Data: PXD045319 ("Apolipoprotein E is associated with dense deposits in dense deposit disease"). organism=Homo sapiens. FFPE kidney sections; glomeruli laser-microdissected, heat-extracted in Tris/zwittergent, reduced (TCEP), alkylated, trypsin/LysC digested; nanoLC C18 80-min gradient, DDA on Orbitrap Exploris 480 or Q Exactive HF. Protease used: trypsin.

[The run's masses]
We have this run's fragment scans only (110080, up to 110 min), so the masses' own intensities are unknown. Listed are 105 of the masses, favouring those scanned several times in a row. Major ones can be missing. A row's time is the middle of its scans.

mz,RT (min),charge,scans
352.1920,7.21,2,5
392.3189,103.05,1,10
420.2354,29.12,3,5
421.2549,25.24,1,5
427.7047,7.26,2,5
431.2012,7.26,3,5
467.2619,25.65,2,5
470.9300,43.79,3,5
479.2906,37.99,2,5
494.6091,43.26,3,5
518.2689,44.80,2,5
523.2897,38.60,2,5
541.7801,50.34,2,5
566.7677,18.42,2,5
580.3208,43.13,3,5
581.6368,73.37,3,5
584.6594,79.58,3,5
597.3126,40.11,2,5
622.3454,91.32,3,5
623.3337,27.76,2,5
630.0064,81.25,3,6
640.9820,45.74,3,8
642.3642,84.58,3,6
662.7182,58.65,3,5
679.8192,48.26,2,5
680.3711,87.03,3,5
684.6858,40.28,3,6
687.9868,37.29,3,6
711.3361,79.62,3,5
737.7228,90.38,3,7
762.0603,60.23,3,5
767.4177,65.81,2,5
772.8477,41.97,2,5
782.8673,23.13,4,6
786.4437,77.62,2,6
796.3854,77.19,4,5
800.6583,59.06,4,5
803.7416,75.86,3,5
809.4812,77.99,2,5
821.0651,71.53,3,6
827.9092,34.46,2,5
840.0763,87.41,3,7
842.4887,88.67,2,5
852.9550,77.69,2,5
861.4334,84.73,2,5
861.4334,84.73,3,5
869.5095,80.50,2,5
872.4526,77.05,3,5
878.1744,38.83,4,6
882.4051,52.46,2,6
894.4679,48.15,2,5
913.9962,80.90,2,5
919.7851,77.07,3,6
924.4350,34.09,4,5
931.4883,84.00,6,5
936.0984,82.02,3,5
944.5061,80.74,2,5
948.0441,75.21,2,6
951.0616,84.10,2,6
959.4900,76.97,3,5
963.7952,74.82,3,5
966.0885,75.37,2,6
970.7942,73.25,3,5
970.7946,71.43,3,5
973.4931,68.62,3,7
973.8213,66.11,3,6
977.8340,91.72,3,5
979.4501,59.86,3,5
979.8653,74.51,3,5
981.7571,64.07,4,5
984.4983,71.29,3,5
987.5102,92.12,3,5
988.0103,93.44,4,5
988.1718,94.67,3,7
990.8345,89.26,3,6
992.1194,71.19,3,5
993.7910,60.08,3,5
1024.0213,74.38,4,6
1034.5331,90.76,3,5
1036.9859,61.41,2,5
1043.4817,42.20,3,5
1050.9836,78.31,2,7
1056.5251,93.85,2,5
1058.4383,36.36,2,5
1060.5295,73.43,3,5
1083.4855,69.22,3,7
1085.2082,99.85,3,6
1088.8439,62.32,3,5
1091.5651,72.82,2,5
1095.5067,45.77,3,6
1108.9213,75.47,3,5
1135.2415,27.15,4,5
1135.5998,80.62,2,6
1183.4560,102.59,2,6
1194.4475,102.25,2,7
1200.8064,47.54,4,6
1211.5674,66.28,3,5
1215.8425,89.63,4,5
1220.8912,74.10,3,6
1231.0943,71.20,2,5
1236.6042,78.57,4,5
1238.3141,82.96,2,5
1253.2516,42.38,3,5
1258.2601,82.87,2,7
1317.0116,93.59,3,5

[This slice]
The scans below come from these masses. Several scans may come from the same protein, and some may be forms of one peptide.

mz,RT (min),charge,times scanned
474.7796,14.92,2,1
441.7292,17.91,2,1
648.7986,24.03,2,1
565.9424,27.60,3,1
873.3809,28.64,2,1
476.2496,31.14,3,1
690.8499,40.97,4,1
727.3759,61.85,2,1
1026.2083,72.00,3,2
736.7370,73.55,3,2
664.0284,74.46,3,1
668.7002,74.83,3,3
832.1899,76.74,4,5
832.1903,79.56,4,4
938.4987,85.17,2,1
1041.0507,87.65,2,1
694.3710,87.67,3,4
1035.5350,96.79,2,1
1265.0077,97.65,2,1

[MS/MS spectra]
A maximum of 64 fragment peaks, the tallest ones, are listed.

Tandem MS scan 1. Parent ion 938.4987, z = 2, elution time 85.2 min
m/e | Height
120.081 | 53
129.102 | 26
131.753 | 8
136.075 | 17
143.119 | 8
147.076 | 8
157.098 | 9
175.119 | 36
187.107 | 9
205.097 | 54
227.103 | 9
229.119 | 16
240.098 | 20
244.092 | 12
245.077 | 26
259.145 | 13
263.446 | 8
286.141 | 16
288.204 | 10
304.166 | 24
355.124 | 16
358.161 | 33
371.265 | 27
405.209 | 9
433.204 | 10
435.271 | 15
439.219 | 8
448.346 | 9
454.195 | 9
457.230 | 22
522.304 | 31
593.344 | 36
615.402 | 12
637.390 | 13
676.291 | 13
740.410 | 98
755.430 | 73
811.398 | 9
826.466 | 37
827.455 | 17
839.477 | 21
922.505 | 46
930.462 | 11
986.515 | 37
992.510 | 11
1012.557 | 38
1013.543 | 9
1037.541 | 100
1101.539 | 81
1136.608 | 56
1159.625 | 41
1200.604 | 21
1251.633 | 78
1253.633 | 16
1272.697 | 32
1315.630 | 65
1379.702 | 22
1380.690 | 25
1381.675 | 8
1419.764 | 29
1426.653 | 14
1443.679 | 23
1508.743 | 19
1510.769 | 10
Putative IDs: {"EDLVFIFWAPESAPLK[Methyl]": "tentative", "EDLVFIFWAPE[Methyl]SAPLK": "doubtful"}
Source protein: Cofilin-1 (CFL1, P23528) (or a close relative), if the peptide is right
Peak annotations under the best match:
120.081  imm F
143.119  y1-H2O+
245.077  b2+
358.161  b3+
371.265  y3+
439.219  b4-H2O+
457.230  b4+
755.430  y7+
826.466  y8+
1159.625  y10+
1200.604  b10-H2O+
1272.697  y11+
1419.764  y12+

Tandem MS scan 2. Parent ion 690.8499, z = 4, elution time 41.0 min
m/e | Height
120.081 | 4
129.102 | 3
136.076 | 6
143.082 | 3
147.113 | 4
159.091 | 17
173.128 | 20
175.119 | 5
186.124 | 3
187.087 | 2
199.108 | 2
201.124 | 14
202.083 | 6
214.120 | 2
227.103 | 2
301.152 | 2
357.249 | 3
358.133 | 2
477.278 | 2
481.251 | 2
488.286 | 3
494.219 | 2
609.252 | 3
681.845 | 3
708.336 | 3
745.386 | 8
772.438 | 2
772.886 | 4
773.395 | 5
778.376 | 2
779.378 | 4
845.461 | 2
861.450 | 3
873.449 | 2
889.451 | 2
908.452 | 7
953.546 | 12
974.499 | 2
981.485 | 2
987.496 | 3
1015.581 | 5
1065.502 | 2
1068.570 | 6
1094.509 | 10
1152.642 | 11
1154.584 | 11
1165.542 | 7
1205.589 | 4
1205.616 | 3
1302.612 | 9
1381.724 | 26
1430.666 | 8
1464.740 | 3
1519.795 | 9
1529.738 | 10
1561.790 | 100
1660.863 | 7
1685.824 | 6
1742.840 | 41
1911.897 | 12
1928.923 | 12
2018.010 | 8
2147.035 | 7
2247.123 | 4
Putative IDs: {"SLLSNVEGDNAVPMQHN[Deamidated]NRPTQPLK": "fairly confident"}
Source protein: Carbonic anhydrase 1 (CA1, P00915)
Peak annotations:
129.102  y1-H2O+
147.113  y1+
173.128  a2+
201.124  b2+
301.152  int SNV
357.249  y3+
358.133  int GDNA
477.278  y8++
494.219  int PMQH
772.886  y13-NH3++
953.546  y8+
1065.502  y19-NH3++
1068.570  y9+
1205.616  y10+
1464.740  y12+
1561.790  y13+
1660.863  y14+
2018.010  y18+
2147.035  y19+

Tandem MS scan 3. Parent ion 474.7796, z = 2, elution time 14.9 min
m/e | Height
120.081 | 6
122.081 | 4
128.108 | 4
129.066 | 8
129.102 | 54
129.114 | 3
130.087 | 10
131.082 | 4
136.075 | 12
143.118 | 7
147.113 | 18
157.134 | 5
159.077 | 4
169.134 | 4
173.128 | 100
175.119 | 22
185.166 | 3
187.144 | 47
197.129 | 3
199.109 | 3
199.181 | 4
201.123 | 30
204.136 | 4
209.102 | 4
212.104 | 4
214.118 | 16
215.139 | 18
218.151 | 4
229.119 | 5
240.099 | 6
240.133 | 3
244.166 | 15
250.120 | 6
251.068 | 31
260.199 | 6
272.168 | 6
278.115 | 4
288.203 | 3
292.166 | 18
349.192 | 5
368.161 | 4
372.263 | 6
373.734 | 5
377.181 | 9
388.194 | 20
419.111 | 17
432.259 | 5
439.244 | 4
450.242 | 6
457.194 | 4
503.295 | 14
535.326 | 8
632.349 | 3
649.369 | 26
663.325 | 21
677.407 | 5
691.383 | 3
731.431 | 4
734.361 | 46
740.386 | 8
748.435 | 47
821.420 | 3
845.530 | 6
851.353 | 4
Putative IDs: {"SIVNYKPK": "confident"}
Source protein: Alpha-actinin-1 (ACTN1, P12814)
Peak annotations:
129.102  y1-H2O+
130.087  y1-NH3+
136.075  imm Y
147.113  y1+
173.128  a2+
201.123  b2+
244.166  y2+
372.263  y3+
377.181  int VNY
535.326  y4+
649.369  y5+
748.435  y6+

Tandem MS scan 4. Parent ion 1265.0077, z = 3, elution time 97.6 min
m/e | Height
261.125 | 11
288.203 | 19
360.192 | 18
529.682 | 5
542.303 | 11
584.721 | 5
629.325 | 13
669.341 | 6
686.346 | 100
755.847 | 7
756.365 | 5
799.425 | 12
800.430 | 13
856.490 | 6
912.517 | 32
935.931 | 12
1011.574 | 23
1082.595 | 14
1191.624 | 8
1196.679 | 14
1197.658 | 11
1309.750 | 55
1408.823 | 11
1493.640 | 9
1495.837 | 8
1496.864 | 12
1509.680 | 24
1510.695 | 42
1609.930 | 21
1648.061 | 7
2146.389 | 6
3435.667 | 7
Putative IDs: {"FSIVM[Oxidation]NELSGSDNVPYVVTLLSVINAVILGPEDLR with an M+3 precursor": "fairly confident"}
Source protein: Inverted formin-2 (INF2, Q27J81)
Peak annotations:
261.125  int PY
288.203  y2+
360.192  int IVM[Oxidation]
629.325  y5+
686.346  y6+
799.425  y7+
800.430  y7+ M+1
912.517  y8+
1011.574  y9+
1196.679  y11+
1309.750  y12+
1408.823  y13+
1495.837  y14+
1509.680  b14+
1510.695  b14+ M+1

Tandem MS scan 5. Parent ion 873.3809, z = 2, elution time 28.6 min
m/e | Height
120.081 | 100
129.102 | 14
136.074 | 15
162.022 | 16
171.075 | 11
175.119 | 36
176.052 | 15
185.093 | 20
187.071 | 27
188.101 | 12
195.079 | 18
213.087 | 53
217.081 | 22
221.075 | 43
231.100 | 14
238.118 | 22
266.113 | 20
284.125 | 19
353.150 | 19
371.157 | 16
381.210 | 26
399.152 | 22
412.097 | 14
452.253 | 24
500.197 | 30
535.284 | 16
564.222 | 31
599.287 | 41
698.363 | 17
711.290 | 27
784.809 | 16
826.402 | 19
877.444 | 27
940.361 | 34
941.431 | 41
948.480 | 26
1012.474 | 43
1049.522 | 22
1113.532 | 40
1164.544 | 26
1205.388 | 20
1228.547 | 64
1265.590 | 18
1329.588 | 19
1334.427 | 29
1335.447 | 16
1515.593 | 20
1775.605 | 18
Putative IDs: {"ETADTDTADQVM[Oxidation]ASFK": "confident"}
Source protein: Alpha-actinin-1 (ACTN1, P12814)
Peak annotations:
120.081  imm F
129.102  y1-H2O+
187.071  int AD
213.087  b2-H2O+
217.081  int DT
231.100  b2+
284.125  b3-H2O+
381.210  y3+
399.152  b4-H2O+
452.253  y4+
500.197  b5-H2O+
535.284  y5-CH4SO+
599.287  y5+
698.363  y6+
826.402  y7+
877.444  y8-CH4SO+
941.431  y8+
948.480  y9-CH4SO+
1012.474  y9+
1049.522  y10-CH4SO+
1113.532  y10+
1164.544  y11-CH4SO+
1228.547  y11+
1265.590  y12-CH4SO+
1329.588  y12+

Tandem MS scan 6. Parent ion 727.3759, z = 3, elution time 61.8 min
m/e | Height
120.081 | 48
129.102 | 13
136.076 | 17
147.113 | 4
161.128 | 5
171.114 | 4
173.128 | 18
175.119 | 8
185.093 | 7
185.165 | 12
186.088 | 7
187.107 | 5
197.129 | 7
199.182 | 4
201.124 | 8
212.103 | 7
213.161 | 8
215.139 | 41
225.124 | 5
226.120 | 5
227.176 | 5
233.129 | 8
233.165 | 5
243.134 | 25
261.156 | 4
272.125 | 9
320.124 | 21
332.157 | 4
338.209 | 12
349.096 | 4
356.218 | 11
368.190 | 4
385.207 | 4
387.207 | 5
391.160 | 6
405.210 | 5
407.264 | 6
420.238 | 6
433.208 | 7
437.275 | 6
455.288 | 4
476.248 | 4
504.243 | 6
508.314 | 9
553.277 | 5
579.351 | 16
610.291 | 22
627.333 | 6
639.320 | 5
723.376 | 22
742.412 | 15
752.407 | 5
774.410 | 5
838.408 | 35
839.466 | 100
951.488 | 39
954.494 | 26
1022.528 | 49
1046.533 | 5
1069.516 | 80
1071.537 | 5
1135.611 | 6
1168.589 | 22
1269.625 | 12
Putative IDs: no confident match

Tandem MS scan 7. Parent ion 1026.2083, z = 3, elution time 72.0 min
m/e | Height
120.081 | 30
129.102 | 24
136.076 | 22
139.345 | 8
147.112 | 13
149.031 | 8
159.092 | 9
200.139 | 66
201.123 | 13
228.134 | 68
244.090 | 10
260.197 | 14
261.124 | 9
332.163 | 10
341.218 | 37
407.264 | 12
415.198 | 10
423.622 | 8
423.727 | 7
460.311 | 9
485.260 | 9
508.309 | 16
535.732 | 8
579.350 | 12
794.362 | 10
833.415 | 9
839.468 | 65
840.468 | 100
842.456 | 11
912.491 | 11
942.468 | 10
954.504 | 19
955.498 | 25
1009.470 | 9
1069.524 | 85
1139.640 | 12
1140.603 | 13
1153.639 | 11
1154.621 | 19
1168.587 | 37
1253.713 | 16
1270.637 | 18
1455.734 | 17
Putative IDs: unidentified

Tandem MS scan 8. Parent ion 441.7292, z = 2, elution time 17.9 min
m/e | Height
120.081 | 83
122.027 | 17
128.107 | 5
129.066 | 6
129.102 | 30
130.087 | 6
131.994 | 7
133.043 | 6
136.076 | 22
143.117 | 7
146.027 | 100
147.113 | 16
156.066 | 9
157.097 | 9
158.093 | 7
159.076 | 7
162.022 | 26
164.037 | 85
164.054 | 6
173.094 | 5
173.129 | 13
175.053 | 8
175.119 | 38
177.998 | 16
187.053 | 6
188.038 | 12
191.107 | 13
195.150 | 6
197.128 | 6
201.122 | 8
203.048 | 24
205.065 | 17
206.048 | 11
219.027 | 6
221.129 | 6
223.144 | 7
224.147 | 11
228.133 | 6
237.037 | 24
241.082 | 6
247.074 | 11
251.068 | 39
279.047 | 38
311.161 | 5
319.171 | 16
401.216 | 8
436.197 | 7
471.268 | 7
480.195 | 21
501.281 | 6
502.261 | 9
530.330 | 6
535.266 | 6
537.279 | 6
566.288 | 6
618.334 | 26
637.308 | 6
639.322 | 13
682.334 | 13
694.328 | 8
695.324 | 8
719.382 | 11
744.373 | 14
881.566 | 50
Putative IDs: {"VTFVNM[Oxidation]R": "fairly confident"}
Source protein: Thrombospondin type-1 domain-containing protein 7A (THSD7A, Q9UPZ6)
Peak annotations:
120.081  imm F
158.093  y1-NH3+
173.129  a2+
175.119  y1+
201.122  b2+
436.197  y3+
471.268  y4-CH4SO+
535.266  y4+
618.334  y5-CH4SO+
682.334  y5+
719.382  y6-CH4SO+
Likely co-fragmented peptide: HGGGGGGFGGGGFGSR/3 at m/z 440.87, with y3+ 319.171, b7+ 480.195, y7+ 637.308, y8+ 694.328

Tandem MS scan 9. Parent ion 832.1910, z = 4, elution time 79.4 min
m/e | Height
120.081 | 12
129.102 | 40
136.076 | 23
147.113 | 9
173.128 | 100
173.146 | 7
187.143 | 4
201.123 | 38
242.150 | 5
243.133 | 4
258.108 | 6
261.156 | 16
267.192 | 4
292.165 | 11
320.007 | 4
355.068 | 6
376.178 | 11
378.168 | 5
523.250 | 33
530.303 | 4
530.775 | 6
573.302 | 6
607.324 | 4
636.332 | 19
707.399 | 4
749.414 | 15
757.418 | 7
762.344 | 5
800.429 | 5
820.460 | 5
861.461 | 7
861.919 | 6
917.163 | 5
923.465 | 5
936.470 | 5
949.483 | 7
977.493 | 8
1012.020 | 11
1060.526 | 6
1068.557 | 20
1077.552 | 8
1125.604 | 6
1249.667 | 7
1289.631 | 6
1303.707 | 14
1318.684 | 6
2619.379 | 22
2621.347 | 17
Putative IDs: {"SIVNYKPKIDQLEGDH[Carbamidomethyl]QLIQEALIFDNK": "doubtful", "SIVNYKPK[Carbamidomethyl]IDQLEGDHQLIQEALIFDNK": "doubtful", "SIVNYK[Carbamidomethyl]PKIDQLEGDHQLIQEALIFDNK": "doubtful"}
Source protein: Alpha-actinin-1 (ACTN1, P12814), if the peptide is right
Peak annotations under the best match:
120.081  imm F
129.102  y1-H2O+
136.076  imm Y
147.113  y1+
173.128  a2+
201.123  b2+
242.150  int QL
243.133  int LE
258.108  int QE
261.156  y2+
292.165  int YK
376.178  y3+
523.250  y4+
530.775  y9-NH3++
636.332  y5+
707.399  y12-H2O++
749.414  y6+
820.460  y7+
917.163  y23+++
949.483  y8+
1012.020  b17++
1060.526  y9-NH3+
1068.557  b18++
1077.552  y9+
1303.707  y11+
2621.347  y22+

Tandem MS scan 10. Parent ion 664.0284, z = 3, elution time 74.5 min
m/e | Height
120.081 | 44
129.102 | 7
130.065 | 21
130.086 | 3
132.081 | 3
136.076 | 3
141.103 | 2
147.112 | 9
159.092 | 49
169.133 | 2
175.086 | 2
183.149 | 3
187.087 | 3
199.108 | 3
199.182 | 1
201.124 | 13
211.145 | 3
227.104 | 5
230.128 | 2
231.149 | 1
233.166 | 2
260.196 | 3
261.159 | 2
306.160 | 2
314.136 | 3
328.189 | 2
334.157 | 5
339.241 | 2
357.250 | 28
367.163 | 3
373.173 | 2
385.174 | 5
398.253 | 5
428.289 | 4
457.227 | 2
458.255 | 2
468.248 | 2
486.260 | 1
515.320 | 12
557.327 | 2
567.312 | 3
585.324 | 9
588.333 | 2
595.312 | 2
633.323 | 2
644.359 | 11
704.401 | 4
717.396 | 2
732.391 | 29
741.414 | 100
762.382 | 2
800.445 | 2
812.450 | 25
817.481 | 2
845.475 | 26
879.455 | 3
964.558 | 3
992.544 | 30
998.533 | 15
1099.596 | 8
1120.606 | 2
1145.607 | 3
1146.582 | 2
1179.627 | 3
Putative IDs: {"KEDLVFIFWAPESAPLK": "confident"}
Source protein: Cofilin-1 (CFL1, P23528) (or a close relative)
Peak annotations:
120.081  imm F
129.102  y1-H2O+
130.086  y1-NH3+
147.112  y1+
159.092  imm W
183.149  int PL-CO
187.087  b3++
199.108  int PE-CO
211.145  int PL
227.104  int PE
233.166  int FI-CO
260.196  y2+
261.159  int FI
306.160  int FW-CO
314.136  int PES
328.189  int DLV
334.157  int FW
339.241  y3-H2O+
357.250  y3+
373.173  b3+
385.174  int APES
428.289  y4+
457.227  int EDLV
468.248  b4-H2O+
486.260  b4+
515.320  y5+
557.327  a5+
567.312  b5-H2O+
585.324  b5+
595.312  int PESAPL
644.359  y6+
704.401  a6+
732.391  b6+
741.414  y7+
800.445  y14-H2O++
812.450  y8+
817.481  a7+
845.475  b7+
992.544  b8+
998.533  y9+
1145.607  y10+

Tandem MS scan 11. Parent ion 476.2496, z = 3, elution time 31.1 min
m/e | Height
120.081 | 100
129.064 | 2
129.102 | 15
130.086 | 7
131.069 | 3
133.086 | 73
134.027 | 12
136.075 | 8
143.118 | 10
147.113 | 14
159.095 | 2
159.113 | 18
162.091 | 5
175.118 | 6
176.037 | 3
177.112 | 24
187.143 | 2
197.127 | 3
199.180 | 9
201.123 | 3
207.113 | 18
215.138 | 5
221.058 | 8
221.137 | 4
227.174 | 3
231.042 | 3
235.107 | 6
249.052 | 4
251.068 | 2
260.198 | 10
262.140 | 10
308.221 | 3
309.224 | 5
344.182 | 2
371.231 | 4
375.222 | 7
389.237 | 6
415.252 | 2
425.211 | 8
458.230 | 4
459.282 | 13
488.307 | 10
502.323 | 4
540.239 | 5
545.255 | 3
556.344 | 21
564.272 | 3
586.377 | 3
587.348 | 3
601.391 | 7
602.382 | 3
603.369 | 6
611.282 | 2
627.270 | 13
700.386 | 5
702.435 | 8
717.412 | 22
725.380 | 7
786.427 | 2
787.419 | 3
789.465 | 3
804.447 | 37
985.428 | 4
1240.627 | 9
Putative IDs: {"SVLK[Methyl]GGPFSDSYR": "leaning"}
Source protein: Carbonic anhydrase 1 (CA1, P00915), if the peptide is right
Peak annotations:
120.081  imm F
136.075  imm Y
159.113  a2+
175.118  y1+
425.211  y3+
540.239  y4+
556.344  b6+
564.272  y10++
627.270  y5+
985.428  y9+
1240.627  y11+

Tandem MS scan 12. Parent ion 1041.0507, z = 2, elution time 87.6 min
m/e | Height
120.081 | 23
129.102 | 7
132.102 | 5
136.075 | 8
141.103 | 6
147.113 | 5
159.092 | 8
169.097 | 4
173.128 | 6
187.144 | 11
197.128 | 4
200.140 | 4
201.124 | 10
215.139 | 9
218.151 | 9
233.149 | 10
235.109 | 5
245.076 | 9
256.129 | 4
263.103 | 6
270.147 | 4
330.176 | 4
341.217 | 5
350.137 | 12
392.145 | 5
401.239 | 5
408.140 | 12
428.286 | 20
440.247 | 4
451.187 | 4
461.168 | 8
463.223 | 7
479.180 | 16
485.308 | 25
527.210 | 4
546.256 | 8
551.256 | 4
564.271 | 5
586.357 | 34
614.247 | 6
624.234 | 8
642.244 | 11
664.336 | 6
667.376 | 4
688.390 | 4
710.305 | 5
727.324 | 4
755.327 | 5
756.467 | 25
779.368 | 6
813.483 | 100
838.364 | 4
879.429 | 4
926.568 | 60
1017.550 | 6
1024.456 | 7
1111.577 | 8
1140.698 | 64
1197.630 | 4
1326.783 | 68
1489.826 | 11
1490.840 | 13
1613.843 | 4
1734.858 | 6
Putative IDs: {"ISFDEYWTLIGGITGPIAK": "confident"}
Source protein: Protein S100-A16 (S100A16, Q96FQ6)
Peak annotations:
120.081  imm F
129.102  y1-H2O+
136.075  imm Y
147.113  y1+
159.092  imm W
173.128  a2+
187.144  int TL-CO
197.128  int TL-H2O
200.140  y2-H2O+
201.124  b2+
215.139  int TL
218.151  y2+
235.109  int SF
245.076  int DE
256.129  int TGP
263.103  int FD
330.176  b3-H2O+
341.217  int LIGG
350.137  int SFD
392.145  int FDE
408.140  int DEY
428.286  y4+
463.223  b4+
479.180  int SFDE
485.308  y5+
586.357  y6+
755.327  b6+
756.467  y8+
813.483  y9+
926.568  y10+
1024.456  b8-H2O+
1140.698  y12+
1326.783  y13+
1489.826  y14+
1490.840  y14+ M+1

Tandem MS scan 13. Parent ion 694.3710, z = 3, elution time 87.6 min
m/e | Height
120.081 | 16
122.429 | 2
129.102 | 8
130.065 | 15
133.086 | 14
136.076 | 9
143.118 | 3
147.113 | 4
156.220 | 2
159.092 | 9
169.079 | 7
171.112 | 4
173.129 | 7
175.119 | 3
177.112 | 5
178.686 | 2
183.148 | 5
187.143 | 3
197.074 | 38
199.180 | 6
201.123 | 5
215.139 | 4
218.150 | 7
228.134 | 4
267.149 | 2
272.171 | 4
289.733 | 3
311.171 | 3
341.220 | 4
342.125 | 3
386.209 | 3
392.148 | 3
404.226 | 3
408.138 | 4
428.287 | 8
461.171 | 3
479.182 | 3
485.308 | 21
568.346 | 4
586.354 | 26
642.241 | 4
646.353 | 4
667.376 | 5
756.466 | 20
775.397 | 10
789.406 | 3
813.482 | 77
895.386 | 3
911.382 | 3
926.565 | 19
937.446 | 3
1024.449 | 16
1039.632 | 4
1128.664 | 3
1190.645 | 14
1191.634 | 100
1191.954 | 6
The same neutral mass as scan 12, in a different charge state and at about the same time. The peaks in common include scan 12's y1+, y2+, y4+, y5+, y6+, y8+, y9+ and y10+.
Putative IDs: {"ISFDEYWTLIGGITGPIAK": "confident"}
Source protein: Protein S100-A16 (S100A16, Q96FQ6)
Peak annotations:
120.081  imm F
129.102  y1-H2O+
136.076  imm Y
143.118  int IG-CO
147.113  y1+
159.092  imm W
171.112  int IG
173.129  a2+
187.143  int TL-CO
201.123  b2+
215.139  int TL
218.150  y2+
228.134  int IGG
341.220  y7-H2O++
392.148  int FDE
408.138  int DEY
428.287  y4+
485.308  y5+
568.346  y6-H2O+
586.354  y6+
756.466  y8+
813.482  y9+
926.565  y10+
1024.449  b8-H2O+

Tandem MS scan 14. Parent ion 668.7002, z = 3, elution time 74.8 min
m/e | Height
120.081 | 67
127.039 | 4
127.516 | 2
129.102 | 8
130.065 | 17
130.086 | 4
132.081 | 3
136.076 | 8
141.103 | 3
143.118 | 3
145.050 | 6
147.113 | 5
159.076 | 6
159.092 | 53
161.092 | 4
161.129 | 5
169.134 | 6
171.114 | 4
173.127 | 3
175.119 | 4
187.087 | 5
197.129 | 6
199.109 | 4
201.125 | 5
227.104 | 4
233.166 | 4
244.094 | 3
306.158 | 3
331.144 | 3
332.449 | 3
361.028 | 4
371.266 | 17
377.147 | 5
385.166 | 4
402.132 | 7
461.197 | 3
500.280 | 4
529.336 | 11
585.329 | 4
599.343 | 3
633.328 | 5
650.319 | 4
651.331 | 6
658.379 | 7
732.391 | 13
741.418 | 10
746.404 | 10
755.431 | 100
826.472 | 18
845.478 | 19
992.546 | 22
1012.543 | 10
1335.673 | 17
Putative IDs: none found

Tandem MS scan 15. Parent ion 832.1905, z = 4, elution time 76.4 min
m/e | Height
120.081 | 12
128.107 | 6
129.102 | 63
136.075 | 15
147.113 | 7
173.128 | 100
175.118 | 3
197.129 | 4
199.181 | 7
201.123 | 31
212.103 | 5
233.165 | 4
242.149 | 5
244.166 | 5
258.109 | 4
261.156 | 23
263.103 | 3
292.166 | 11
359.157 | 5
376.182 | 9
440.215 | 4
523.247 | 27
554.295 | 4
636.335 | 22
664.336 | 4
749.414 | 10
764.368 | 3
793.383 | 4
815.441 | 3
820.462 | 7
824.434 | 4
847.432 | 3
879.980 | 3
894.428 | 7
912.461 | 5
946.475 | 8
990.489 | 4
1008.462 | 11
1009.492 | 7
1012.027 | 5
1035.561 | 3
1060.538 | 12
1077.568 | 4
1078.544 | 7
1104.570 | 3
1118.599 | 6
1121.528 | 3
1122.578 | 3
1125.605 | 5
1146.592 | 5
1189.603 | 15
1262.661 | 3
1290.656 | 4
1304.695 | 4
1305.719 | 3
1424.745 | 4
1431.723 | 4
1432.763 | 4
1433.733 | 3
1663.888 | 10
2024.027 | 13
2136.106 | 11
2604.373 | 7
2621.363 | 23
Putative IDs: {"SIVNYKPKIDQLEGDH[Carbamidomethyl]QLIQEALIFDNK": "doubtful", "SIVNYKPK[Carbamidomethyl]IDQLEGDHQLIQEALIFDNK": "doubtful"}
Source protein: Alpha-actinin-1 (ACTN1, P12814), if the peptide is right
Peak annotations under the best match:
120.081  imm F
129.102  y1-H2O+
136.075  imm Y
147.113  y1+
173.128  a2+
201.123  b2+
242.149  int QL
258.109  int QE
261.156  y2+
263.103  int FD
292.166  int YK
359.157  y3-NH3+
376.182  y3+
523.247  y4+
636.335  y5+
749.414  y6+
820.462  y7+
1012.027  b17++
1060.538  b27+++
1077.568  y9+
1189.603  y20-H2O++
1262.661  y21++
2136.106  b18+
2604.373  y22-NH3+
2621.363  y22+

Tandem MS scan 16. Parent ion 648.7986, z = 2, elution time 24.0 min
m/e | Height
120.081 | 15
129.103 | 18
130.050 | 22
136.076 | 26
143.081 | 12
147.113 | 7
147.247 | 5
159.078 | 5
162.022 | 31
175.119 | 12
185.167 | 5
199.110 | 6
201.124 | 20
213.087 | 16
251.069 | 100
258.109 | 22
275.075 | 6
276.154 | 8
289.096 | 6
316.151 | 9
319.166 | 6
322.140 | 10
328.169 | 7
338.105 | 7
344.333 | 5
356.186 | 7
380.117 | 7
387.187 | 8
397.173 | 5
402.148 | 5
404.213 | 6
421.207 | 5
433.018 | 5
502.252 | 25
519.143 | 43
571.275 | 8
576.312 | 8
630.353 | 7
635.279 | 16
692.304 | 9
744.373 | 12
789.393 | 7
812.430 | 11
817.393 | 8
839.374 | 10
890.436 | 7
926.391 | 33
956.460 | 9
Putative IDs: {"AADLSFC[Carbamidomethyl]QQEK": "confident"}
Source protein: Thrombospondin type-1 domain-containing protein 7A (THSD7A, Q9UPZ6)
Peak annotations:
120.081  imm F
129.103  y1-H2O+
143.081  b2+
147.113  y1+
258.109  b3+
276.154  y2+
316.151  int DLS
387.187  y3-NH3+
404.213  y3+
692.304  y5+
839.374  y6+
926.391  y7+

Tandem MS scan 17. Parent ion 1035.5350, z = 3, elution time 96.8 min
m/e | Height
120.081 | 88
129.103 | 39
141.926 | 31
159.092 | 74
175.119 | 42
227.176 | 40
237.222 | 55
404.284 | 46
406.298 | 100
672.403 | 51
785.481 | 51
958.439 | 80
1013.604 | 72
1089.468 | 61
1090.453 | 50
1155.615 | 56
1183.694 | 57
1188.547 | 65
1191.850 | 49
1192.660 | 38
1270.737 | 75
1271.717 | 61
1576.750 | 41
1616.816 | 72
Putative IDs: {"RLEGSDGGWMVQFLEQSGLDLLLEALAR with an M+1 precursor": "fairly confident"}
Source protein: Inverted formin-2 (INF2, Q27J81)
Peak annotations:
120.081  imm F
159.092  imm W
175.119  y1+
227.176  int LL
672.403  y6+
785.481  y7+
958.439  b9+
1013.604  y9+
1089.468  b10+
1183.694  y11+
1188.547  b11+
1270.737  y12+
1576.750  b14+

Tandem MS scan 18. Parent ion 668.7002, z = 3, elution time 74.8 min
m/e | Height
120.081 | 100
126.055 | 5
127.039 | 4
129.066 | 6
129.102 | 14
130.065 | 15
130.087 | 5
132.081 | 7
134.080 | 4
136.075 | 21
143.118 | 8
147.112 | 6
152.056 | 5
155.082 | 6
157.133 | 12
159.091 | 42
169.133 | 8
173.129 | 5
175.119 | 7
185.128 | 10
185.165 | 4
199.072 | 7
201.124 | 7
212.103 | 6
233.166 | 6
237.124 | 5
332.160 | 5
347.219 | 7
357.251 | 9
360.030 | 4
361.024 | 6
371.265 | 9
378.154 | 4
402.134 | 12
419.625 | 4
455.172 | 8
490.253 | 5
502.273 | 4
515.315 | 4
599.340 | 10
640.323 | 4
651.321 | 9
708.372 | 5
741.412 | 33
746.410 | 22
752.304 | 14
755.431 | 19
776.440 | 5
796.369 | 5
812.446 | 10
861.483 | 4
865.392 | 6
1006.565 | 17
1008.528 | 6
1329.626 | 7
Against scan 10, the neutral mass is about 14.02 Da heavier. The peaks in common include scan 10's y1+, y3+, y5+, y7+ and y8+. Shifted by that mass: scan 10's b5+ to 599.340, b6+ to 746.410, b8+ to 1006.565.
Putative IDs: {"K[Methyl]EDLVFIFWAPESAPLK": "tentative", "KE[Methyl]DLVFIFWAPESAPLK": "doubtful", "KED[Methyl]LVFIFWAPESAPLK": "doubtful"}
Source protein: Cofilin-1 (CFL1, P23528) (or a close relative)
Peak annotations under the best match:
120.081  imm F
129.102  y1-H2O+
130.087  y1-NH3+
147.112  y1+
159.091  imm W
357.251  y3+
515.315  y5+
599.340  b5+
741.412  y7+
746.410  b6+
812.446  y8+
1006.565  b8+

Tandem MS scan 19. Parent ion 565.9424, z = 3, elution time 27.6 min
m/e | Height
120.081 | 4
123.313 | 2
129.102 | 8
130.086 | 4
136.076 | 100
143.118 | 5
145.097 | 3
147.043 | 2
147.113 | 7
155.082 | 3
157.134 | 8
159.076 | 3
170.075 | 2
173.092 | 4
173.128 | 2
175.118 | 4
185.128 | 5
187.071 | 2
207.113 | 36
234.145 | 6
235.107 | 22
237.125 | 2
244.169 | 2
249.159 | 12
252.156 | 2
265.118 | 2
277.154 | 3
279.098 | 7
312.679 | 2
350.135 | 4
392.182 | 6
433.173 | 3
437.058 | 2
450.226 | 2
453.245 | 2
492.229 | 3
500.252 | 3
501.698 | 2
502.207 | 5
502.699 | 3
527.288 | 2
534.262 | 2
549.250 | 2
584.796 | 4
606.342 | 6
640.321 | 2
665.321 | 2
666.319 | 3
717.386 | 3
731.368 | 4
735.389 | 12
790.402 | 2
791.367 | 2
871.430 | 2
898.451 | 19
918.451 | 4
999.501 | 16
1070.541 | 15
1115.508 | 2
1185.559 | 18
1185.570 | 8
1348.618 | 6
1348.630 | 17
Putative IDs: {"YALYDATYETK[Methyl]ESK": "leaning", "YALYDATYETKE[Methyl]SK": "doubtful"}
Source protein: Cofilin-1 (CFL1, P23528) (or a close relative)
Peak annotations under the best match:
129.102  y1-H2O+
130.086  y1-NH3+
136.076  imm Y
147.113  y1+
157.134  int AL-CO
159.076  int DA-CO
173.092  y3-H2O++
185.128  int AL
187.071  int DA
207.113  a2+
234.145  y2+
235.107  b2+
237.125  int TY-CO
249.159  int LY-CO
265.118  int TY
277.154  int LY
279.098  int YD
350.135  int YDA
392.182  int LYD
500.252  y8++
606.342  y5+
717.386  y6-H2O+
731.368  y12++
735.389  y6+
898.451  y7+
999.501  y8+
1070.541  y9+
1185.559  y10+
1348.630  y11+

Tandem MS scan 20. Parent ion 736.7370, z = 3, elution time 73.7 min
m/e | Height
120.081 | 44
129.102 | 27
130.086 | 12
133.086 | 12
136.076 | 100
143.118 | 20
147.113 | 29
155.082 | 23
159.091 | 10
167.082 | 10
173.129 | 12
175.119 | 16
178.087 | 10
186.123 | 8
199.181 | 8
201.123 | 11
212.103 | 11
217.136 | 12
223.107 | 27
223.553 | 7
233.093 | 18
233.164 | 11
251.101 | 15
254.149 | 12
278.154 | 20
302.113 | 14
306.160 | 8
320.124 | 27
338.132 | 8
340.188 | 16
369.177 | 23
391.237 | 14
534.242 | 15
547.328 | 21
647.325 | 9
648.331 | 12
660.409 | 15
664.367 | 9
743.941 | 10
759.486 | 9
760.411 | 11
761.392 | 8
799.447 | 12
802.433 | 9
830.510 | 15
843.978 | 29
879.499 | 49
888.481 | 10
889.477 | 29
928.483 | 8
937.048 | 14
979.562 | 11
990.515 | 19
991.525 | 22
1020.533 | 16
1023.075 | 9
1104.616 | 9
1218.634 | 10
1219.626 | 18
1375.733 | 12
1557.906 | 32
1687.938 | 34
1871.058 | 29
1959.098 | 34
Putative IDs: {"YSSLAEAASK[Methyl]ADGLAVIGVLMK": "leaning", "YSSLAEAASKAD[Methyl]GLAVIGVLMK": "doubtful"}
Source protein: Carbonic anhydrase 1 (CA1, P00915), if the peptide is right
Peak annotations under the best match:
129.102  y1-H2O+
130.086  y1-NH3+
136.076  imm Y
147.113  y1+
173.129  int SL-CO
201.123  int SL
223.107  a2+
233.093  b2-H2O+
251.101  b2+
278.154  y2+
320.124  b3-H2O+
338.132  b3+
391.237  y3+
547.328  y5+
660.409  y6+
743.941  y15++
759.486  y7+
830.510  y8+
843.978  y17++
879.499  y18++
979.562  y20++
1023.075  y21++
1557.906  y16+
1871.058  y19+

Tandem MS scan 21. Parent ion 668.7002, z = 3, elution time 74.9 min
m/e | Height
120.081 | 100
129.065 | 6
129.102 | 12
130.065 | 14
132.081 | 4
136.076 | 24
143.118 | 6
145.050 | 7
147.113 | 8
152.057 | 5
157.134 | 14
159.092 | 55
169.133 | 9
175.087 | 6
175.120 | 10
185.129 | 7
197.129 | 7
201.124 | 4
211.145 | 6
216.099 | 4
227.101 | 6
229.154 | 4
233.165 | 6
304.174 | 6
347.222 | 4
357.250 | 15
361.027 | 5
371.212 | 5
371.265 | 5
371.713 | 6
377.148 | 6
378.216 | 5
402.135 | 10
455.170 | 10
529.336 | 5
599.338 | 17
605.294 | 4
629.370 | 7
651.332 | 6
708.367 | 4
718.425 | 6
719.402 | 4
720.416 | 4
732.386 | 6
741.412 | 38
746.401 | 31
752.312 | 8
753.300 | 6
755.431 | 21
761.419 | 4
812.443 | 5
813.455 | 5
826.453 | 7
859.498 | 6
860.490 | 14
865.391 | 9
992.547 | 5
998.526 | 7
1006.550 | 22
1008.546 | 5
Compared with scan 10, this peptide measures about 14.02 Da heavier. The peaks in common include scan 10's y1+, y3+, y7+, y8+ and y9+. Shifted by that mass: scan 10's b5+ to 599.338, b6+ to 746.401, b7+ to 859.498, b8+ to 1006.550.
Putative IDs: {"K[Methyl]EDLVFIFWAPESAPLK": "leaning", "KE[Methyl]DLVFIFWAPESAPLK": "doubtful", "KED[Methyl]LVFIFWAPESAPLK": "doubtful"}
Source protein: Cofilin-1 (CFL1, P23528) (or a close relative)
Peak annotations under the best match:
120.081  imm F
129.102  y1-H2O+
147.113  y1+
159.092  imm W
211.145  int PL
227.101  int PE
357.250  y3+
371.212  y7++
599.338  b5+
741.412  y7+
746.401  b6+
812.443  y8+
859.498  b7+
998.526  y9+
1006.550  b8+

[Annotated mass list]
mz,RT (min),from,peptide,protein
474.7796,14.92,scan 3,SIVNYKPK,ACTN1
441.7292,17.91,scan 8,VTFVNM[Oxidation]R,THSD7A
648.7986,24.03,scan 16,AADLSFC[Carbamidomethyl]QQEK,THSD7A
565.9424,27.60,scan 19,YALYDATYETK[Methyl]ESK (site uncertain),CFL1 (or a close relative)
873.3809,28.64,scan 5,ETADTDTADQVM[Oxidation]ASFK,ACTN1
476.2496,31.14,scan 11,SVLK[Methyl]GGPFSDSYR (uncertain),"CA1, if the peptide is right"
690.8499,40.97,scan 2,SLLSNVEGDNAVPMQHN[Deamidated]NRPTQPLK,CA1
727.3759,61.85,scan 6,unknown,-
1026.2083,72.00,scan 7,unknown,-
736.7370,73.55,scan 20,YSSLAEAASK[Methyl]ADGLAVIGVLMK (uncertain),"CA1, if the peptide is right"
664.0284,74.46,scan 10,KEDLVFIFWAPESAPLK,CFL1 (or a close relative)
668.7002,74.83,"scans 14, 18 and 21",K[Methyl]EDLVFIFWAPESAPLK (site uncertain),CFL1 (or a close relative)
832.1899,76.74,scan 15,SIVNYKPKIDQLEGDH[Carbamidomethyl]QLIQEALIFDNK (only a guess),"ACTN1, if the peptide is right"
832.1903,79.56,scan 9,SIVNYKPKIDQLEGDH[Carbamidomethyl]QLIQEALIFDNK (only a guess),"ACTN1, if the peptide is right"
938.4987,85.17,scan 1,EDLVFIFWAPESAPLK[Methyl] (uncertain),"CFL1 (or a close relative), if the peptide is right"
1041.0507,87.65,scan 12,ISFDEYWTLIGGITGPIAK,S100A16
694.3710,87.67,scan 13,ISFDEYWTLIGGITGPIAK,S100A16
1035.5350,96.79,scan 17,RLEGSDGGWMVQFLEQSGLDLLLEALAR with an M+1 precursor,INF2
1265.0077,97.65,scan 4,FSIVM[Oxidation]NELSGSDNVPYVVTLLSVINAVILGPEDLR with an M+3 precursor,INF2

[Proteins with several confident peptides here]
- Scans 3 and 5: 2 peptides of Alpha-actinin-1 (ACTN1, P12814). These scans cover residues 677-684 and 819-834 of its 892 residues. Scans 9 and 15 may belong here too.
- Scans 4 and 17: 2 peptides of Inverted formin-2 (INF2, Q27J81). These scans cover residues 56-83 and 178-212 of its 1249 residues.
- Scans 8 and 16: 2 peptides of Thrombospondin type-1 domain-containing protein 7A (THSD7A, Q9UPZ6). These scans cover residues 337-347 and 1109-1115 of its 1657 residues.
- Scans 10, 18, 19 and 21: 2 peptides of Cofilin-1 (CFL1, P23528). These scans cover residues 82-112 of its 166 residues. Each could also come from a close relative. Scan 1 may belong here too.